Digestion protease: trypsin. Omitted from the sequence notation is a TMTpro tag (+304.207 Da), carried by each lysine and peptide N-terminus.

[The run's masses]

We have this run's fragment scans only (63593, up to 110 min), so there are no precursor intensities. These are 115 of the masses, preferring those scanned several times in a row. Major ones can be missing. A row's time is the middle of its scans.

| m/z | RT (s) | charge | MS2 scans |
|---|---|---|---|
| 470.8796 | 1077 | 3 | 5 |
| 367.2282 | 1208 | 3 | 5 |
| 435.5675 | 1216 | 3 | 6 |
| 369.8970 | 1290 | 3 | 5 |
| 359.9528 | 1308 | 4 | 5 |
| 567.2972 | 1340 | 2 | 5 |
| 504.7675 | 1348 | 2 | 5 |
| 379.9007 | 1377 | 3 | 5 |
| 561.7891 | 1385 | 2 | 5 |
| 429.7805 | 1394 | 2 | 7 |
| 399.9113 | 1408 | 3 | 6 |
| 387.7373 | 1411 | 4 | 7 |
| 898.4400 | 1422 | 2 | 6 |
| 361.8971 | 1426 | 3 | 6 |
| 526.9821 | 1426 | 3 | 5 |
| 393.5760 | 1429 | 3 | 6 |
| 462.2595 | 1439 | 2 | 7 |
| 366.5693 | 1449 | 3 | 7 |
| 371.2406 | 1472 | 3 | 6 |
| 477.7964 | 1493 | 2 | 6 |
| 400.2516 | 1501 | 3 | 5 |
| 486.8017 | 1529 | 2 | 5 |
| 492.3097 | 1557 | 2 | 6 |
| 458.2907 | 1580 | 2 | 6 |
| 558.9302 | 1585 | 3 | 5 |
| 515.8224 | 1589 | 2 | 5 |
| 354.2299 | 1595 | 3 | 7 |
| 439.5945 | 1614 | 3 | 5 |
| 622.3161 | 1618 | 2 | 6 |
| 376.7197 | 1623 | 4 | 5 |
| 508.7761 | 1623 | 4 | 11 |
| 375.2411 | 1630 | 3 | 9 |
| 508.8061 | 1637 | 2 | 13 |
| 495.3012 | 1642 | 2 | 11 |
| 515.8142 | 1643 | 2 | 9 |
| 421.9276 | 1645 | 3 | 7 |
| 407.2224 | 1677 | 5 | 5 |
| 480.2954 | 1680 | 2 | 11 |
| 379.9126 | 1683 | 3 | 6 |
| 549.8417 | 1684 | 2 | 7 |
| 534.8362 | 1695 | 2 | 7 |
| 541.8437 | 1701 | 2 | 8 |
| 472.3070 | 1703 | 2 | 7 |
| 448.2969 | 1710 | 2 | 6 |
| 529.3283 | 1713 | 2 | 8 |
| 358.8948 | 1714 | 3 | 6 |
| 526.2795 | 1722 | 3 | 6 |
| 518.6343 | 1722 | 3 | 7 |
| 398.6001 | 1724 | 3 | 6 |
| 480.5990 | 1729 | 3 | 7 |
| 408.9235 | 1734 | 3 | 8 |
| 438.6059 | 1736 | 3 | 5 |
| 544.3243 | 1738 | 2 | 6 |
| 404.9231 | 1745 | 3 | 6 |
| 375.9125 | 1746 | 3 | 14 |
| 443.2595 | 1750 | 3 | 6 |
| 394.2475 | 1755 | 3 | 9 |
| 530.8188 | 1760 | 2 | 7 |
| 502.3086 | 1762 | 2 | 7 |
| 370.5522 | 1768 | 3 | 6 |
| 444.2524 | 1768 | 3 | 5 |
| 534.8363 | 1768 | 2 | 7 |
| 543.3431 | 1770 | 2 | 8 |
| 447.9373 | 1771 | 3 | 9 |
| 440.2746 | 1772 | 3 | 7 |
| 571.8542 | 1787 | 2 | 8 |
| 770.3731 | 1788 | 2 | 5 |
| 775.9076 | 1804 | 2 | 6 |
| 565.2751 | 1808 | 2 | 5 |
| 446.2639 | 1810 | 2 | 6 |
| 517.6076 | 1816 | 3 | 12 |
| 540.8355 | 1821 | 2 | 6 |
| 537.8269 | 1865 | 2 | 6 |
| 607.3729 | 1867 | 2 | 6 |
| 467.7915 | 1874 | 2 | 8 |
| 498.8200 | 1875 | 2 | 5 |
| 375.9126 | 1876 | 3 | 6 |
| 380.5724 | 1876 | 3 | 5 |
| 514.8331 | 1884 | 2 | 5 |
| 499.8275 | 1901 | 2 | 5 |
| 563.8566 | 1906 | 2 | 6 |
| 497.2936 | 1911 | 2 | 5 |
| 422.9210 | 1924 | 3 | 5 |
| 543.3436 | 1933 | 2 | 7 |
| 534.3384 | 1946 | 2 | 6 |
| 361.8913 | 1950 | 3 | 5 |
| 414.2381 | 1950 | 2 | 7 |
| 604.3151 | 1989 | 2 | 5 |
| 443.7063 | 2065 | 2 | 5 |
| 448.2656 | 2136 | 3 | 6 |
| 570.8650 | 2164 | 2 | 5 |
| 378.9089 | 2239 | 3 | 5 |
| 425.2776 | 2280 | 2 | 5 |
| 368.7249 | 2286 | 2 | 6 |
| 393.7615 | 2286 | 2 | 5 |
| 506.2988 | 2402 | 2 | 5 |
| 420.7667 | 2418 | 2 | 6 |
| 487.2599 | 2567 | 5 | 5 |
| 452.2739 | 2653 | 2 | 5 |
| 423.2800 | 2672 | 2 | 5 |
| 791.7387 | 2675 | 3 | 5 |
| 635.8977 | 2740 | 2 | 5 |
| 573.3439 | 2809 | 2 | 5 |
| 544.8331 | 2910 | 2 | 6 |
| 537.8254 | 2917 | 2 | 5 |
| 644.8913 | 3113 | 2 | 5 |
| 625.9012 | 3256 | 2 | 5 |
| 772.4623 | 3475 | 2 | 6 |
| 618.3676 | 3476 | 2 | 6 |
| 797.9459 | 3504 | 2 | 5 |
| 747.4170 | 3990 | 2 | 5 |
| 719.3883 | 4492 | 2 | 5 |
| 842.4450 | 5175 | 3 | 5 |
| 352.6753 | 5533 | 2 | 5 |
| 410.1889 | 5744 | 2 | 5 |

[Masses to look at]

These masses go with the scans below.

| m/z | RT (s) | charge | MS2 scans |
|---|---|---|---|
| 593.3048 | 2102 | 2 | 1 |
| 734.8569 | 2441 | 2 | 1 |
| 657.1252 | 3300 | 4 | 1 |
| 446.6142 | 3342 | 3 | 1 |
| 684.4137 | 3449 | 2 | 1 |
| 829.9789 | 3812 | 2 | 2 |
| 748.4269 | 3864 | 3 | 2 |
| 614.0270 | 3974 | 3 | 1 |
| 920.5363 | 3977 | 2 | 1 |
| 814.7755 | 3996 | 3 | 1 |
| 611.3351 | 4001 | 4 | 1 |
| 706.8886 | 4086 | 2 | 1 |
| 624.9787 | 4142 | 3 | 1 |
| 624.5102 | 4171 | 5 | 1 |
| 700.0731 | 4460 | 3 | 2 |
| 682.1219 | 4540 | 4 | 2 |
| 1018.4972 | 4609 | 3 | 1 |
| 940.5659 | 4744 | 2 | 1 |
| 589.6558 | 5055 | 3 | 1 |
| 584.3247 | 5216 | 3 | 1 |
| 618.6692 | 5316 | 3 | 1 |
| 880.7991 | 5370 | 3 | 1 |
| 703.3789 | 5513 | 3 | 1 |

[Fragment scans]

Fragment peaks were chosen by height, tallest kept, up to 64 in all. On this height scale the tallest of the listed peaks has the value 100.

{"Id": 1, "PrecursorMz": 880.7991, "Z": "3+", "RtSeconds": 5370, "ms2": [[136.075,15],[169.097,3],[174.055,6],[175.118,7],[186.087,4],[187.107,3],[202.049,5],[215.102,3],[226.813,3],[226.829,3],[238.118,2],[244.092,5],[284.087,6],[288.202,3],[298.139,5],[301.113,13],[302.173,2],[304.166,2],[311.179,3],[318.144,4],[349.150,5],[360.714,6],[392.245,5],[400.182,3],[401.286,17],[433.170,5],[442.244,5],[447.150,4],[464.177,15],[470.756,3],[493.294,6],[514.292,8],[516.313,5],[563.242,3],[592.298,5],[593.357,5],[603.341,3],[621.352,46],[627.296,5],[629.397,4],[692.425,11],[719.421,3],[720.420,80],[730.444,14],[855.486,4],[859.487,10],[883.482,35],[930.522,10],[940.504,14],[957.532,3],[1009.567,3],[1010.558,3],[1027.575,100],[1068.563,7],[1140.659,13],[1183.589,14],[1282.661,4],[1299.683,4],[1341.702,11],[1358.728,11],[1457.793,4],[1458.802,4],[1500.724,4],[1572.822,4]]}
Call: STQVYGQDVW[+31.9898]LPAETLDLIR
Conf.: 0.90
Peak labels:
1027.58 y9+
720.42 b4+
621.35 b3+
883.48 b5+
401.29 y3+
136.08 imm. Y
464.18 internal-YGQD
940.50 b6+
1183.59 b8+
730.44 y6+
301.11 internal-GQD
1140.66 y10+
1358.73 y11+
692.43 a4+
1341.70 y11-NH3+
930.52 y8+
859.49 y7+
514.29 y9++
1068.56 b7+
175.12 y1+
493.29 b2+
433.17 internal-DVW[+31.9898]
349.15 internal-YGQ
627.30 internal-PAETLD
244.09 internal-QD
593.36 a3+
392.25 b1+
516.31 y4+
298.14 internal-PAE
855.49 a5+
1572.82 y13+
1458.80 y12+ 13C
186.09 internal-GQ
1457.79 y12+
1500.72 b10+
1282.66 b9+
629.40 y5+
318.14 internal-VW[+31.9898]
169.10 internal-PA
215.10 internal-DV
187.11 internal-DV-CO
288.20 y2+
1010.56 y9-NH3+
400.18 internal-GQDV
1009.57 y9-H2O+
603.34 b3-H2O+

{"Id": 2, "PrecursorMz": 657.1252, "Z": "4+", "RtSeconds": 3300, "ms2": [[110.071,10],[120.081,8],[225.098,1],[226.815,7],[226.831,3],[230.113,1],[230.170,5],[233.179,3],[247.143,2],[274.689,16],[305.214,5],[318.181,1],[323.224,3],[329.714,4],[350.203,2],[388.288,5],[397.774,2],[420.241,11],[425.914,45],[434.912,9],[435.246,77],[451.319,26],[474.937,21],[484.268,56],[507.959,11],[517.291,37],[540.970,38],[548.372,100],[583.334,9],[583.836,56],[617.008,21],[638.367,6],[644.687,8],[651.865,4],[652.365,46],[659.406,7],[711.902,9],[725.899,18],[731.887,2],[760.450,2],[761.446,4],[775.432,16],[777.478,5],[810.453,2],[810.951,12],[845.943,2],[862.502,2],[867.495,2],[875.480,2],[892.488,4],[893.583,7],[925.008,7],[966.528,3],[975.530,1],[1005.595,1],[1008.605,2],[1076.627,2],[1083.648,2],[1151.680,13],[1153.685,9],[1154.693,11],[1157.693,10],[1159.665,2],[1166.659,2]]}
Call: GKEQDHFVALDTQPK
Conf.: 0.99
Peak labels:
548.37 y2+
435.25 b6+++
484.27 b7+++
583.84 b5++
652.37 b6++
540.97 b9+++
517.29 b8+++
451.32 y1+
617.01 b11+++
725.90 b7++
775.43 b8++
274.69 y2++
810.95 b9++
1157.69 y8-H2O+
110.07 imm. H
120.08 imm. F
659.41 y3-NH3+
925.01 b11++
305.21 cleaved tag
777.48 y4+
966.53 b12-H2O++
867.50 b10++
397.77 b2++
875.48 y5-NH3+
1076.63 y7+
760.45 y4-NH3+
247.14 internal-FV
1166.66 b5+
318.18 internal-FVA
230.11 internal-TQ
975.53 b12++
1005.60 y6+

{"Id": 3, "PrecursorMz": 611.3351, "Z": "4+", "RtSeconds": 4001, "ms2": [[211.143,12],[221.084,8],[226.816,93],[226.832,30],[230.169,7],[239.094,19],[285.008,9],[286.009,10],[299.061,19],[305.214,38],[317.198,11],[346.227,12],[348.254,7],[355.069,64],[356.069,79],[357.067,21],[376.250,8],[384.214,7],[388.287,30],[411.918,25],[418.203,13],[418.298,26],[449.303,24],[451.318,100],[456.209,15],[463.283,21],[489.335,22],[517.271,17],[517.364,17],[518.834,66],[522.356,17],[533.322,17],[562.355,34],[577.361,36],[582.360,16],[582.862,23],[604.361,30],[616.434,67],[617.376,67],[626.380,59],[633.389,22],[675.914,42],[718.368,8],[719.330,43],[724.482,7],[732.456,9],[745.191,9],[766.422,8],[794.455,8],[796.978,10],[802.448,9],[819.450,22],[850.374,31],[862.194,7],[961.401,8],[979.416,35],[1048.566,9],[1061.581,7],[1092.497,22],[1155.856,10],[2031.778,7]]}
Call: LADKQSVLEMSDVNER
Conf.: 0.99
Peak labels:
617.38 b6-H2O++
518.83 b4++
626.38 b6++
719.33 y6+
675.91 b7++
305.21 cleaved tag
979.42 y8+
850.37 y7+
604.36 b3+
418.30 b1+
582.86 b5++
489.34 b2+
1092.50 y9+
517.27 y4+
418.20 y3+
796.98 b9++
732.46 b8++
961.40 y8-H2O+

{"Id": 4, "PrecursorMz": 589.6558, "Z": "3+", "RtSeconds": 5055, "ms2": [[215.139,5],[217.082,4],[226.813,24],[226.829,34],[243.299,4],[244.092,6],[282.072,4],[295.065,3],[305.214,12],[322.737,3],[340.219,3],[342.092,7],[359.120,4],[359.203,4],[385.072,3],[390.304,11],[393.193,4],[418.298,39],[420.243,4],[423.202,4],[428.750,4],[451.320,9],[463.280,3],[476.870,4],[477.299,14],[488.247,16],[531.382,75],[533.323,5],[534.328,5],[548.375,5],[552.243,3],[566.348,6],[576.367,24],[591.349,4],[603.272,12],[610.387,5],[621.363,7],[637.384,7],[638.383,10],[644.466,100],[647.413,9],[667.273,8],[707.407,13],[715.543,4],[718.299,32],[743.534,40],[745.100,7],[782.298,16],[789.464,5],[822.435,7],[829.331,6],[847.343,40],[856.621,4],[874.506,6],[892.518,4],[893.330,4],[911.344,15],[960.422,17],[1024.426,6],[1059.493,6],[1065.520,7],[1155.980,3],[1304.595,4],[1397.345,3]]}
Call: IILVIEDDETM[+15.9949]R
Conf.: 0.99
Peak labels:
644.47 b3+
531.38 b2+
743.53 b4+
847.34 y7-CH4SO+
418.30 b1+
718.30 y6-CH4SO+
960.42 y8-CH4SO+
488.25 y4-CH4SO+
782.30 y6+
911.34 y7+
603.27 y5-CH4SO+
305.21 cleaved tag
390.30 a1+
667.27 y5+
1024.43 y8+
1059.49 y9-CH4SO+
423.20 y3+
893.33 y7-H2O+
359.20 y3-CH4SO+
856.62 b5+
715.54 a4+
552.24 y4+

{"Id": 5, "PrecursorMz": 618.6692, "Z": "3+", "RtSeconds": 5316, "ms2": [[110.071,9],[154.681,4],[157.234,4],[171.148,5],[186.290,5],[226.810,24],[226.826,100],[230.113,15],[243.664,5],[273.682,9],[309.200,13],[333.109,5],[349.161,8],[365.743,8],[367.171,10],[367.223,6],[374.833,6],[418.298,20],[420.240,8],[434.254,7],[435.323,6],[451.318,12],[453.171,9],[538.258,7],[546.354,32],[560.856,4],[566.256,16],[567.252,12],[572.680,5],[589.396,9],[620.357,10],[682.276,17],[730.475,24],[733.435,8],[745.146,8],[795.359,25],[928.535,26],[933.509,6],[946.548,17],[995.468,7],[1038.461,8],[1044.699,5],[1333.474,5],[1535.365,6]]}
Call: IQALESILDAEHPN
Conf.: 0.99
Peak labels:
546.35 b2+
928.54 b6-H2O+
795.36 y7+
730.48 b4+
418.30 b1+
682.28 y6+
946.55 b6+
230.11 y2+
567.25 y5+
367.17 y3+
110.07 imm. H
453.17 internal-DAEH
589.40 a3+
349.16 y3-H2O+
995.47 y9+

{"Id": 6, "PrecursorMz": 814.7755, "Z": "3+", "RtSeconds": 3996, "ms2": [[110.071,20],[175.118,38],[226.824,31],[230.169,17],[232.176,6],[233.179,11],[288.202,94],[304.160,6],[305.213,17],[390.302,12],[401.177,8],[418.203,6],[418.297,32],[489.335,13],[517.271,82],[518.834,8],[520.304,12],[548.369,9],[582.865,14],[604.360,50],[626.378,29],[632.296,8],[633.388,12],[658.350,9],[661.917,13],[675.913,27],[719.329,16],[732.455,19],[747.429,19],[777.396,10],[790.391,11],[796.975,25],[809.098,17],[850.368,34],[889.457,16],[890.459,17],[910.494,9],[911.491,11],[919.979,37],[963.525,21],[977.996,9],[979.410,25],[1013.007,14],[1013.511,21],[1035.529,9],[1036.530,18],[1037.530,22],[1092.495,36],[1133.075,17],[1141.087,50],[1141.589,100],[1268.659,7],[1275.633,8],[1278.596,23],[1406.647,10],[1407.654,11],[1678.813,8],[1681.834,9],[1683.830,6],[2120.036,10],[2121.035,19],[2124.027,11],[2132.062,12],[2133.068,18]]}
The same neutral mass as scan 3, at another charge and at about the same time. The peaks in common include that scan's b8++, b9++, y3+, y4+, y6+, y7+, y8+ and y9+.
Call: LADKQSVLEMSDVNER
Conf.: 0.99
Peak labels:
517.27 y4+
604.36 b3+
175.12 y1+
919.98 y13++
1092.50 y9+
850.37 y7+
418.30 b1+
626.38 b6++
675.91 b7++
796.98 b9++
979.41 y8+
1278.60 y11+
1013.51 y15++ 13C
963.53 b12++
732.46 b8++
809.10 precursor-NH3+++
305.21 cleaved tag
719.33 y6+
1013.01 y15++
582.87 b5++
489.34 b2+
390.30 a1+
1407.65 y12+ 13C
1406.65 y12+
518.83 b4++
632.30 y5+
401.18 y3-NH3+
304.16 y2+
418.20 y3+
Apparently also in the isolation window: TNLNYQQTHFVMSAPDIR (3+, m/z 813.75): y2+ 288.20, b2+ 520.30, b3+ 633.39, y6+ 658.35, b4+ 747.43, b5+ 910.49, y9+ 1035.53

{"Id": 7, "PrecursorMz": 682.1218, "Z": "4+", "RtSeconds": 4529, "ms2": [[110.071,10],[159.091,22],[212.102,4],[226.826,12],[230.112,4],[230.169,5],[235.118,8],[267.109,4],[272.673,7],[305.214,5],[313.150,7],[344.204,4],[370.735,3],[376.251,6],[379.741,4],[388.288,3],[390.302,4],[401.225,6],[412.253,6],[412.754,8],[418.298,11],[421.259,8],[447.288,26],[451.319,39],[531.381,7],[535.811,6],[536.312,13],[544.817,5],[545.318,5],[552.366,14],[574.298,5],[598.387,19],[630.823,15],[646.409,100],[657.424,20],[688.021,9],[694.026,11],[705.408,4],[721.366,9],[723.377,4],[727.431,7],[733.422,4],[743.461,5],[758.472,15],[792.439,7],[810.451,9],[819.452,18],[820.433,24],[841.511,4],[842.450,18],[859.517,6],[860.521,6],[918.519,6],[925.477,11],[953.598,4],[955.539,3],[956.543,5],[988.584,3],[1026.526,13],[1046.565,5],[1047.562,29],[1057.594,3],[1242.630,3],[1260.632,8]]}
Call: LLDPPLHEFVPHTDEETK
Conf.: 0.99
Peak labels:
646.41 b3+
451.32 y1+
630.82 y8++
552.37 y2+
1026.53 y6+
694.03 y15+++
418.30 b1+
925.48 y5+
110.07 imm. H
810.45 y4+
721.37 internal-PPLHEF
235.12 internal-PH
1260.63 y8+
792.44 y4-H2O+
531.38 b2+
743.46 b4+
305.21 cleaved tag
574.30 internal-PPLHE
723.38 internal-PLHEFV
953.60 b6+
733.42 b10++
390.30 a1+
267.11 internal-HE
1242.63 y8-H2O+
Apparently also in the isolation window: AAPLTTQTIDEFK (3+, m/z 681.73): b2+ 447.29, y2+ 598.39, b4+ 657.42, y3+ 727.43, b5+ 758.47, b6+ 859.52, y5+ 955.54

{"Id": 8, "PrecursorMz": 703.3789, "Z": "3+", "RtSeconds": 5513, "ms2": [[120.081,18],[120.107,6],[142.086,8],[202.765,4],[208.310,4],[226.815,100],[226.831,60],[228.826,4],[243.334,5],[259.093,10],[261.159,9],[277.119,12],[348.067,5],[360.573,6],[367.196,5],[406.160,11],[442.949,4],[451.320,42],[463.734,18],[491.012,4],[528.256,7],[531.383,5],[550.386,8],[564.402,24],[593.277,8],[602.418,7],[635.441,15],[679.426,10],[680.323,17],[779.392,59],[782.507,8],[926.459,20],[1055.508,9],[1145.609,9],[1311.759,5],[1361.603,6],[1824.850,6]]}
Call: MDEVFEEAAFALK
Conf.: 0.99
Peak labels:
779.39 b4+
451.32 y1+
564.40 y2+
926.46 b5+
120.08 imm. F
680.32 b3+
635.44 y3+
406.16 internal-FEE
1055.51 b6+
782.51 y4+

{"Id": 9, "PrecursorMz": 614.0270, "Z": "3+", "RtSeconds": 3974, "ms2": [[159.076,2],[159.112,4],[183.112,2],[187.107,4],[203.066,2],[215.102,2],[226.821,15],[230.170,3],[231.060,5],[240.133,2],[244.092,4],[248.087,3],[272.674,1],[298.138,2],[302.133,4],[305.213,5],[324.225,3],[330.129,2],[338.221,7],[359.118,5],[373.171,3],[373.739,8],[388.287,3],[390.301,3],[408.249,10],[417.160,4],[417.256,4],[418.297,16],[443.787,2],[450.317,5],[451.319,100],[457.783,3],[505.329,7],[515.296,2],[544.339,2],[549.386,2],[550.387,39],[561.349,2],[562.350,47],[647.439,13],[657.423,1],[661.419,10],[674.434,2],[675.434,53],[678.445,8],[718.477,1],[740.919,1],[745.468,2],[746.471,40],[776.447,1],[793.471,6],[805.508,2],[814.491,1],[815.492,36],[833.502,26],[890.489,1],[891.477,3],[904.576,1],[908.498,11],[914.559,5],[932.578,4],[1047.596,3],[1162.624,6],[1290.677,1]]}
Call: ISGIASVDDQVK
Conf.: 0.99
Peak labels:
451.32 y1+
675.43 b4+
562.35 b3+
746.47 b5+
550.39 y2+
815.49 b6-H2O+
833.50 b6+
418.30 b1+
647.44 a4+
908.50 y5+
661.42 y3-NH3+
678.45 y3+
505.33 b2+
793.47 y4+
1162.62 b9+
305.21 cleaved tag
914.56 b7-H2O+
231.06 internal-DD
359.12 internal-DDQ
302.13 internal-SVD
159.11 internal-SV-CO
187.11 internal-SV
417.16 internal-SVDD
244.09 internal-DQ
932.58 b7+
1047.60 b8+
390.30 a1+
373.17 internal-ASVD
891.48 y5-NH3+
330.13 internal-VDD
805.51 a6+
159.08 internal-AS
203.07 internal-DD-CO
544.34 b3-H2O+
215.10 internal-VD
657.42 b4-H2O+
718.48 a5+
1290.68 b10+
890.49 y5-H2O+
904.58 a7+
776.45 y4-NH3+

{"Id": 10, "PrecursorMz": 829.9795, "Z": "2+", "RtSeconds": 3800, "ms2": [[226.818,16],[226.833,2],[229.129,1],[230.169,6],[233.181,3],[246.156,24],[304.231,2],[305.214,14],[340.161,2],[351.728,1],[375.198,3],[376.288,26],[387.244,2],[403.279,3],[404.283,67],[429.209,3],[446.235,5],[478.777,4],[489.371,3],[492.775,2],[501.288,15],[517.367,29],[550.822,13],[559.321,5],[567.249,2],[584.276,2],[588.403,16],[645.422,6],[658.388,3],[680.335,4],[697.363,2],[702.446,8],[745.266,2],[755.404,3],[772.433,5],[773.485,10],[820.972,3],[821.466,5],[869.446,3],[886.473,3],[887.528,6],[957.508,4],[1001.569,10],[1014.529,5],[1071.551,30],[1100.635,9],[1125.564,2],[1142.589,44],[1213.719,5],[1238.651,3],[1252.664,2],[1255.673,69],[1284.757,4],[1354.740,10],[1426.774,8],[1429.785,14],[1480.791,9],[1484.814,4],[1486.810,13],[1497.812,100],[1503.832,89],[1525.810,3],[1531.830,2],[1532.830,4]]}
Call: VIAGGANNVLAEAR
Conf.: 0.99
Peak labels:
1255.67 y13+
404.28 b1+
1142.59 y12+
1071.55 y11+
517.37 b2+
376.29 a1+
246.16 y2+
588.40 b3+
305.21 cleaved tag
1001.57 b8+
773.49 b6+
1100.64 b9+
702.45 b5+
645.42 b4+
887.53 b7+
559.32 y5+
446.24 y4+
1213.72 b10+
772.43 y7+
1014.53 y10+
821.47 precursor-NH3++
957.51 y9+
1284.76 b11+
429.21 y4-NH3+
375.20 y3+
658.39 y6+
886.47 y8+
820.97 precursor-H2O++
489.37 a2+
1238.65 y13-NH3+
755.40 y7-NH3+
869.45 y8-NH3+
1125.56 y12-NH3+
229.13 y2-NH3+

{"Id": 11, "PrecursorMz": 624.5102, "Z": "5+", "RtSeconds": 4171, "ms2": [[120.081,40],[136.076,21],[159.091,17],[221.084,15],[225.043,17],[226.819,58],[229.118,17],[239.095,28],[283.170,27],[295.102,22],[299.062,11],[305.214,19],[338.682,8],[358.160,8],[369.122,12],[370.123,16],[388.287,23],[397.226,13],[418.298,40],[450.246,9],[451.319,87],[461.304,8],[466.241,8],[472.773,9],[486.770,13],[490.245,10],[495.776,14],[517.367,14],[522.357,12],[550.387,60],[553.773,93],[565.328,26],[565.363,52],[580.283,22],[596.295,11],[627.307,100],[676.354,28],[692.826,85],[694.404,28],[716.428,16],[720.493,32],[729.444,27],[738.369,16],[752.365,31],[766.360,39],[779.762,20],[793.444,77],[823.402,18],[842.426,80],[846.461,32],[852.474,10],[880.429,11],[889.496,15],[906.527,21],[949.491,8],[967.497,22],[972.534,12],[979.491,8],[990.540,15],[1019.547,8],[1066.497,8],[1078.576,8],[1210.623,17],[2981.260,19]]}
Call: RGTENEDFMFLNLGPNHPSAHGAFR
Conf.: 0.90
Peak labels:
627.31 b8++
553.77 b7++
692.83 b9++
842.43 y8+
120.08 imm. F
766.36 b10++
305.21 cleaved tag
490.25 y9++
450.25 y4+
979.49 y9+

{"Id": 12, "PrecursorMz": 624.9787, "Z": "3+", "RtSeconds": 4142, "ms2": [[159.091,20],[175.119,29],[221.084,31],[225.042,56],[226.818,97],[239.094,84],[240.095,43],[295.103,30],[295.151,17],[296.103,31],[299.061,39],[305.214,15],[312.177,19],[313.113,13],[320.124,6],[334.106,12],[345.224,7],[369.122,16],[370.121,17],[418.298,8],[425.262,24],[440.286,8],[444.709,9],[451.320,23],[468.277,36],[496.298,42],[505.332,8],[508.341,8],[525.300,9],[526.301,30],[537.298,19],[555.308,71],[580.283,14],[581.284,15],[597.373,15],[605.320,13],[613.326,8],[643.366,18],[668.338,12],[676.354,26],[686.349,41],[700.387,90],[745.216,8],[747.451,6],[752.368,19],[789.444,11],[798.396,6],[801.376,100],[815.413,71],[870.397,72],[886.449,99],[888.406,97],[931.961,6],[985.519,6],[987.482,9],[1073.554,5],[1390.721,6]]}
Call: YSMDSVADGFALHR
Conf.: 0.99
Peak labels:
801.38 b4+
886.45 y8+
888.41 b5+
700.39 y6+
870.40 b5-H2O+
555.31 b2+
815.41 y7+
496.30 y4+
686.35 b3+
468.28 b1+
175.12 y1+
425.26 y3+
312.18 y2+
537.30 b2-H2O+
643.37 y5+
295.15 y2-NH3+
305.21 cleaved tag
668.34 b3-H2O+
334.11 internal-SMD
987.48 b6+
440.29 a1+
320.12 internal-DGF
985.52 y9+

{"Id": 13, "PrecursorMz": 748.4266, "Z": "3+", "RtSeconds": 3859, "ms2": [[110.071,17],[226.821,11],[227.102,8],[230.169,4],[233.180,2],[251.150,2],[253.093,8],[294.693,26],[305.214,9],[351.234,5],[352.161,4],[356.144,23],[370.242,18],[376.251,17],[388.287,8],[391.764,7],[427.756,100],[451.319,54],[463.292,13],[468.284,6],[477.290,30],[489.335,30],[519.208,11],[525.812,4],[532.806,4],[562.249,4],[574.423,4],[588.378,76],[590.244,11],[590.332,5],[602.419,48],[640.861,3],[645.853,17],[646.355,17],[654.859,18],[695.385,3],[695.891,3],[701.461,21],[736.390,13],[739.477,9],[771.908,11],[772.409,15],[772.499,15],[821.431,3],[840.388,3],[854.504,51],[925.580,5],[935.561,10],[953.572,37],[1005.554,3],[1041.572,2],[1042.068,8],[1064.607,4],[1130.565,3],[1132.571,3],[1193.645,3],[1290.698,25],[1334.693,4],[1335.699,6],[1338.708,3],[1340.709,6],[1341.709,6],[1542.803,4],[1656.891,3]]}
Call: ALIHDVPEEYAIHK
Conf.: 0.99
Peak labels:
427.76 b5++
588.38 y2+
451.32 y1+
854.50 b5+
602.42 b3+
953.57 b6+
489.34 b2+
477.29 b6++
294.69 y2++
1290.70 y8+
356.14 internal-PEE
701.46 y3+
370.24 b4++
654.86 b9++
646.36 y8++ 13C
645.85 y8++
376.25 b1+
110.07 imm. H
772.50 y4+
772.41 b11++ 13C
736.39 b10++
771.91 b11++
519.21 internal-PEEY
590.24 internal-PEEYA
935.56 y5+
305.21 cleaved tag
739.48 b4+
253.09 internal-HD
227.10 internal-PE
468.28 y5++
925.58 a6+
351.23 y3++
590.33 b8++
352.16 internal-HDV
1542.80 b11+
574.42 a3+
525.81 b7++
532.81 y6++
1064.61 y6+
695.89 y9++ 13C
695.39 y9++
821.43 y11++
1193.65 y7+
251.15 internal-IH

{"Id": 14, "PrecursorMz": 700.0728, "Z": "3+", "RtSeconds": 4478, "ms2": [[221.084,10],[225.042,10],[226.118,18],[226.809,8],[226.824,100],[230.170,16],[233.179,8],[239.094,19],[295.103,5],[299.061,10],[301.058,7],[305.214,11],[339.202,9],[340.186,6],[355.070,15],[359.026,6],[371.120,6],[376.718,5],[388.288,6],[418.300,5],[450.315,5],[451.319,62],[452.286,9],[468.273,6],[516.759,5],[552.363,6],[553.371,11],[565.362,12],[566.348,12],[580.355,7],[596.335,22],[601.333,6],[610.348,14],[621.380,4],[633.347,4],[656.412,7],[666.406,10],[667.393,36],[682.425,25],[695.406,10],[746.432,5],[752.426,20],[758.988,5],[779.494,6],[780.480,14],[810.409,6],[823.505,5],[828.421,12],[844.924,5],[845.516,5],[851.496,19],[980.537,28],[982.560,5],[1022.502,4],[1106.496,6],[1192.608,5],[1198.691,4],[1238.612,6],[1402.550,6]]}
Call: YQVGVEPQLLTN[+0.9840]K
Conf.: 0.98
Peak labels:
451.32 y1+
667.39 y3+
980.54 b6+
596.34 b2+
752.43 b4+
851.50 b5+
780.48 y4+
566.35 y2+
305.21 cleaved tag
695.41 b3+
339.20 internal-PQL
452.29 internal-PQLL
468.27 b1+
823.51 a5+

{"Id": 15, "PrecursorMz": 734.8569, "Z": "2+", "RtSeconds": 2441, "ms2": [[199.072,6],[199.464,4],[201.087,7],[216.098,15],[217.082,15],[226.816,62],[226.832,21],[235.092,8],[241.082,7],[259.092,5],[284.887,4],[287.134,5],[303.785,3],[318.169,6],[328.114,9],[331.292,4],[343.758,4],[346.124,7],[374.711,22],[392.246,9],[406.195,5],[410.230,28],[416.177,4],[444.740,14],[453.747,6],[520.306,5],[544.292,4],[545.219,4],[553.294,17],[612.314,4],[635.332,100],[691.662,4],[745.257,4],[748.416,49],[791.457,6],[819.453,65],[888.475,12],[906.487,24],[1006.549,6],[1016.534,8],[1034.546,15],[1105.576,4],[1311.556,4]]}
Call: SQDLASQAEES
Conf.: 0.99
Peak labels:
635.33 b3+
819.45 b5+
748.42 b4+
906.49 b6+
217.08 y2-H2O+
1034.55 b7+
216.10 internal-SQ
888.48 b6-H2O+
392.25 b1+
1016.53 b7-H2O+
235.09 y2+
241.08 internal-EE-H2O
201.09 internal-AE
346.12 y3-H2O+
791.46 a5+
1006.55 a7+
287.13 internal-ASQ
520.31 b2+
259.09 internal-EE
416.18 internal-SQAE
545.22 y5-H2O+
1105.58 b8+

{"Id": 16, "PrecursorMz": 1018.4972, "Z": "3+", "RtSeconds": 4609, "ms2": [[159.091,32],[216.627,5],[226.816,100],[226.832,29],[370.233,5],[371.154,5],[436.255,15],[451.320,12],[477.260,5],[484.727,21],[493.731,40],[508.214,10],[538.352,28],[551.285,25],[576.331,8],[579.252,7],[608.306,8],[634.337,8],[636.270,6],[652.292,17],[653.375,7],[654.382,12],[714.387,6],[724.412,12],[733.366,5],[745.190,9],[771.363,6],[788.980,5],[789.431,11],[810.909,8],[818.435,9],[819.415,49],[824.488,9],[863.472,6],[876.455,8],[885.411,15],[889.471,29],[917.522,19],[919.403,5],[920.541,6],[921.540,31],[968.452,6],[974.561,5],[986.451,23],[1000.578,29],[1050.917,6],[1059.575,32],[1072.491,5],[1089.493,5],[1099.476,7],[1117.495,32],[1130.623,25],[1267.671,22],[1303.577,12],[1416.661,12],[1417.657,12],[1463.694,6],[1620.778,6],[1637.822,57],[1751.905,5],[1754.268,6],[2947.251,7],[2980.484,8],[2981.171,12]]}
Call: MN[+0.9840]GYNTMWLPGTDHAGIATQSVVER
Conf.: 0.99
Peak labels:
1637.82 y16+
819.42 y16++
1059.58 y10+
159.09 imm. W
1117.50 b7+
889.47 y8+
551.29 b2+
1130.62 y11+
986.45 b6+
1267.67 y12+
885.41 b5+
436.26 b1+
1303.58 b8+
1417.66 b9+ 13C
1416.66 b9+
508.21 internal-PGTDH
818.44 y7+
810.91 y16-NH3++
608.31 b3+
634.34 y12++
579.25 internal-PGTDHA
1099.48 b7-H2O+
771.36 b4+
968.45 b6-H2O+
1620.78 y16-NH3+
733.37 y14-H2O++
371.15 internal-PGTD

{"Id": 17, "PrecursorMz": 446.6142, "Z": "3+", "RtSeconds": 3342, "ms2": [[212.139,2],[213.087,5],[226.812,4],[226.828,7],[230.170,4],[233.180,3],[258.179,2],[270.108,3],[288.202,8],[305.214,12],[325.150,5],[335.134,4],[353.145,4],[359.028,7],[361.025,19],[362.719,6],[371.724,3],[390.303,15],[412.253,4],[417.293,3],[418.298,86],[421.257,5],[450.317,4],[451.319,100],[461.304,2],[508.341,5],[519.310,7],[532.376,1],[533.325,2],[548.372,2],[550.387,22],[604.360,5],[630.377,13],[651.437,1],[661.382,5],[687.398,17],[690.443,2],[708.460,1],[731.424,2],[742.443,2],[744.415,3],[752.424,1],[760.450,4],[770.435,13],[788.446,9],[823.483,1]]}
Call: LPDGTVK
Conf.: 0.99
Peak labels:
451.32 y1+
418.30 b1+
550.39 y2+
687.40 b4+
390.30 a1+
630.38 b3+
770.44 b5-H2O+
305.21 cleaved tag
788.45 b5+
213.09 internal-PD
760.45 a5+
270.11 internal-PDG
690.44 y4-H2O+
532.38 y2-H2O+
651.44 y3+
708.46 y4+
823.48 y5+

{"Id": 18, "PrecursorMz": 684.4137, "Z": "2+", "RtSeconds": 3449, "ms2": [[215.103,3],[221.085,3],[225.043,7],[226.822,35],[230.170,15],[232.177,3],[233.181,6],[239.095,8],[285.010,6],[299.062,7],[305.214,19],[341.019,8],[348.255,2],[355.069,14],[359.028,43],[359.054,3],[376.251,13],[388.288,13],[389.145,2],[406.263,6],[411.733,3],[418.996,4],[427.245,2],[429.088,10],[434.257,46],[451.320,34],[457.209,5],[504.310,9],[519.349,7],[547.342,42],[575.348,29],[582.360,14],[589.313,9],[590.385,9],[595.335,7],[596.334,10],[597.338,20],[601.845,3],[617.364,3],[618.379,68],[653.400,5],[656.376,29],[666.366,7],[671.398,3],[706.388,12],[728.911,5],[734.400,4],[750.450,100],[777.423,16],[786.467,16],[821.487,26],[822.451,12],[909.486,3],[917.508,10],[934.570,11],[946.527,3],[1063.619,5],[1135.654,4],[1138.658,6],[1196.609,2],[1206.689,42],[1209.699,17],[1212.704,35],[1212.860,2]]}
Call: ELAPAMK
Conf.: 0.99
Peak labels:
750.45 y4+
618.38 b3+
434.26 b1+
547.34 b2+
451.32 y1+
821.49 y5+
305.21 cleaved tag
786.47 b5+
582.36 y2+
934.57 y6+
917.51 b6+
590.39 a3+
519.35 a2+
406.26 a1+
653.40 y3+

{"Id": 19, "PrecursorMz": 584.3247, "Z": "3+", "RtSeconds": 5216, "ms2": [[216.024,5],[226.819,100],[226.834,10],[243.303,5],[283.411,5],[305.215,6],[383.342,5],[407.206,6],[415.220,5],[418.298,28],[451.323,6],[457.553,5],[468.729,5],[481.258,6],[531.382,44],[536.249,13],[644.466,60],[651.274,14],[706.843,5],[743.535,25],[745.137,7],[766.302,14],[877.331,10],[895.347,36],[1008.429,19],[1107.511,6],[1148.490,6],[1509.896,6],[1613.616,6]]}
Compared with scan 4, this peptide measures about 15.99 Da lighter. Shared peaks include scan 4's b1+, b2+, b3+ and b4+. Shifted by that mass: that scan's y3+ to 407.21, y4+ to 536.25, y5+ to 651.27, y6+ to 766.30, y7+ to 895.35.
Call: IILVIEDDETMR
Conf.: 0.99
Peak labels:
644.47 b3+
531.38 b2+
895.35 y7+
418.30 b1+
743.54 b4+
1008.43 y8+
651.27 y5+
766.30 y6+
536.25 y4+
877.33 y7-H2O+
305.22 cleaved tag
407.21 y3+

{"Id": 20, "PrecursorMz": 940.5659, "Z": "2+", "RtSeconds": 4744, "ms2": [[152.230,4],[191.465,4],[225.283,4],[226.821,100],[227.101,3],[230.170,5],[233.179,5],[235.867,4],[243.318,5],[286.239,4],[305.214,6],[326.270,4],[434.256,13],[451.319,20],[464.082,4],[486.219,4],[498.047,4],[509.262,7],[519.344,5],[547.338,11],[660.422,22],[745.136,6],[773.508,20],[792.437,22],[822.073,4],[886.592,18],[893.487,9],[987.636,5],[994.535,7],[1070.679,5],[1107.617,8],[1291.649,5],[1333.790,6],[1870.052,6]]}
Call: EILIITTPEDK
Conf.: 0.99
Peak labels:
792.44 y4+
660.42 b3+
773.51 b4+
451.32 y1+
886.59 b5+
434.26 b1+
547.34 b2+
893.49 y5+
1107.62 y7+
994.54 y6+
305.21 cleaved tag
1333.79 y9+
987.64 b6+
1070.68 b7-H2O+
519.34 a2+
227.10 internal-PE

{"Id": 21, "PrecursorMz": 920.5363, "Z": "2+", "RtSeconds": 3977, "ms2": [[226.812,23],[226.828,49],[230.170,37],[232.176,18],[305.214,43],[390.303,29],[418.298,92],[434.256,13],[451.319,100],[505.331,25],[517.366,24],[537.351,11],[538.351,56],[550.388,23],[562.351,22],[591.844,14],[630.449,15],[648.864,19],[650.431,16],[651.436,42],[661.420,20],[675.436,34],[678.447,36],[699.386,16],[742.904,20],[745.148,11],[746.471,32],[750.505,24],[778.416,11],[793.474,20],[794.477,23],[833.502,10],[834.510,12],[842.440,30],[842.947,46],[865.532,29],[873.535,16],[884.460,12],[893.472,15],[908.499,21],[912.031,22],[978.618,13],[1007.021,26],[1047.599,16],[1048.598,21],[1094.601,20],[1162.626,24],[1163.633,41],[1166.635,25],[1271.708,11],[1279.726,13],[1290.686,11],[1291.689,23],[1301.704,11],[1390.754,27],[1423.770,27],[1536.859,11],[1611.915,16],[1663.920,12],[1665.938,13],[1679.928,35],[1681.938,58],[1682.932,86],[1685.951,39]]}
The same neutral mass as scan 9, in a different charge state and at about the same time. Recurring here: scan 9's b8+, b9+, b10+, y1+, y2+, y3+, y4+ and y5+.
Call: ISGIASVDDQVK
Conf.: 0.99
Peak labels:
451.32 y1+
418.30 b1+
305.21 cleaved tag
678.45 y3+
675.44 b4+
746.47 b5+
390.30 a1+
505.33 b2+
1162.63 b9+
550.39 y2+
562.35 b3+
912.03 precursor-NH3++
908.50 y5+
793.47 y4+
661.42 y3-NH3+
1094.60 y7+
1047.60 b8+
1290.69 b10+
833.50 b6+

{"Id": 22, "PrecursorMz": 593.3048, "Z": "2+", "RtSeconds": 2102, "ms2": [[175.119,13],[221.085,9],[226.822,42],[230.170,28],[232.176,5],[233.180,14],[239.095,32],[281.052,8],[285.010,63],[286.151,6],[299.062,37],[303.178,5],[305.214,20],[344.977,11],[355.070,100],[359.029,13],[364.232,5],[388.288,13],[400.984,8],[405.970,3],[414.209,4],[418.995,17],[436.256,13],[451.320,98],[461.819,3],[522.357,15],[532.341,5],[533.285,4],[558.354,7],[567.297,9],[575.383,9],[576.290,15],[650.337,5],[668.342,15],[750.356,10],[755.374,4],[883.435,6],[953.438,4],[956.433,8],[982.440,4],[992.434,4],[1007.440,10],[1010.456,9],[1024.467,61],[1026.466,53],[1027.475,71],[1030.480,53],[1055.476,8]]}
Call: MMTSQQR
Conf.: 0.90
Peak labels:
305.21 cleaved tag
668.34 b3+
175.12 y1+
436.26 b1+
750.36 y6+
567.30 b2+
286.15 y2-NH3+
883.44 b5+
650.34 b3-H2O+
303.18 y2+
755.37 b4+
414.21 y3-NH3+

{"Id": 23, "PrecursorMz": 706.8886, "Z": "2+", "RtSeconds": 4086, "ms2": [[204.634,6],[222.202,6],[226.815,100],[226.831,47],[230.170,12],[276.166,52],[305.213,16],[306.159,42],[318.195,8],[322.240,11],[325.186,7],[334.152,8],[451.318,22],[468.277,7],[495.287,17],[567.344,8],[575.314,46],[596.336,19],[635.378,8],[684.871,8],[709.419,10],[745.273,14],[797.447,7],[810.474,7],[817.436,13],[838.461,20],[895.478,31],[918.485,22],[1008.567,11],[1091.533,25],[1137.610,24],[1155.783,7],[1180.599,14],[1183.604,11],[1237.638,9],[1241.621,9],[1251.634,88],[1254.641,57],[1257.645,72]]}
Call: W[+3.9949]TLEGIETR
Conf.: 0.65
Not ruled out: W[+3.9949]TIEGIETR - 0.25
Peak labels (best match):
276.17 y2+
575.31 y5+
895.48 b5+
1137.61 b7+
918.49 y8+
838.46 b4+
596.34 b2+
495.29 b1+
305.21 cleaved tag
817.44 y7+
1008.57 b6+
709.42 b3+

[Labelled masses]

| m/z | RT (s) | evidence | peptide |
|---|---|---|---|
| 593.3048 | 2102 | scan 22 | MMTSQQR |
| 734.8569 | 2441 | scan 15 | SQDLASQAEES |
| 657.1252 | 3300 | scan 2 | GKEQDHFVALDTQPK |
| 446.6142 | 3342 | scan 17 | LPDGTVK |
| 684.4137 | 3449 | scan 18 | ELAPAMK |
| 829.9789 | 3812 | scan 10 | VIAGGANNVLAEAR |
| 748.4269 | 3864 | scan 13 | ALIHDVPEEYAIHK |
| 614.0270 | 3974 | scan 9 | ISGIASVDDQVK |
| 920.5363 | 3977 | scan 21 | ISGIASVDDQVK |
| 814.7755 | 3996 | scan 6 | LADKQSVLEMSDVNER |
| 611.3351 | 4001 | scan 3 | LADKQSVLEMSDVNER |
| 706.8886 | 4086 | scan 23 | W[+3.9949]TLEGIETR (I or L uncertain) |
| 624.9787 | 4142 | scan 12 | YSMDSVADGFALHR |
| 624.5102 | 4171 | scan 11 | RGTENEDFMFLNLGPNHPSAHGAFR |
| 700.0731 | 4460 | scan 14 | YQVGVEPQLLTN[+0.9840]K |
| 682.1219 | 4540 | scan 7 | LLDPPLHEFVPHTDEETK |
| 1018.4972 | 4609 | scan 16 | MN[+0.9840]GYNTMWLPGTDHAGIATQSVVER |
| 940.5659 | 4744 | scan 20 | EILIITTPEDK |
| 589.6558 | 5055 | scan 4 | IILVIEDDETM[+15.9949]R |
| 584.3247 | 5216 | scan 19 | IILVIEDDETMR |
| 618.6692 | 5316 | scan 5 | IQALESILDAEHPN |
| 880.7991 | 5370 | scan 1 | STQVYGQDVW[+31.9898]LPAETLDLIR |
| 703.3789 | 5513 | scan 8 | MDEVFEEAAFALK |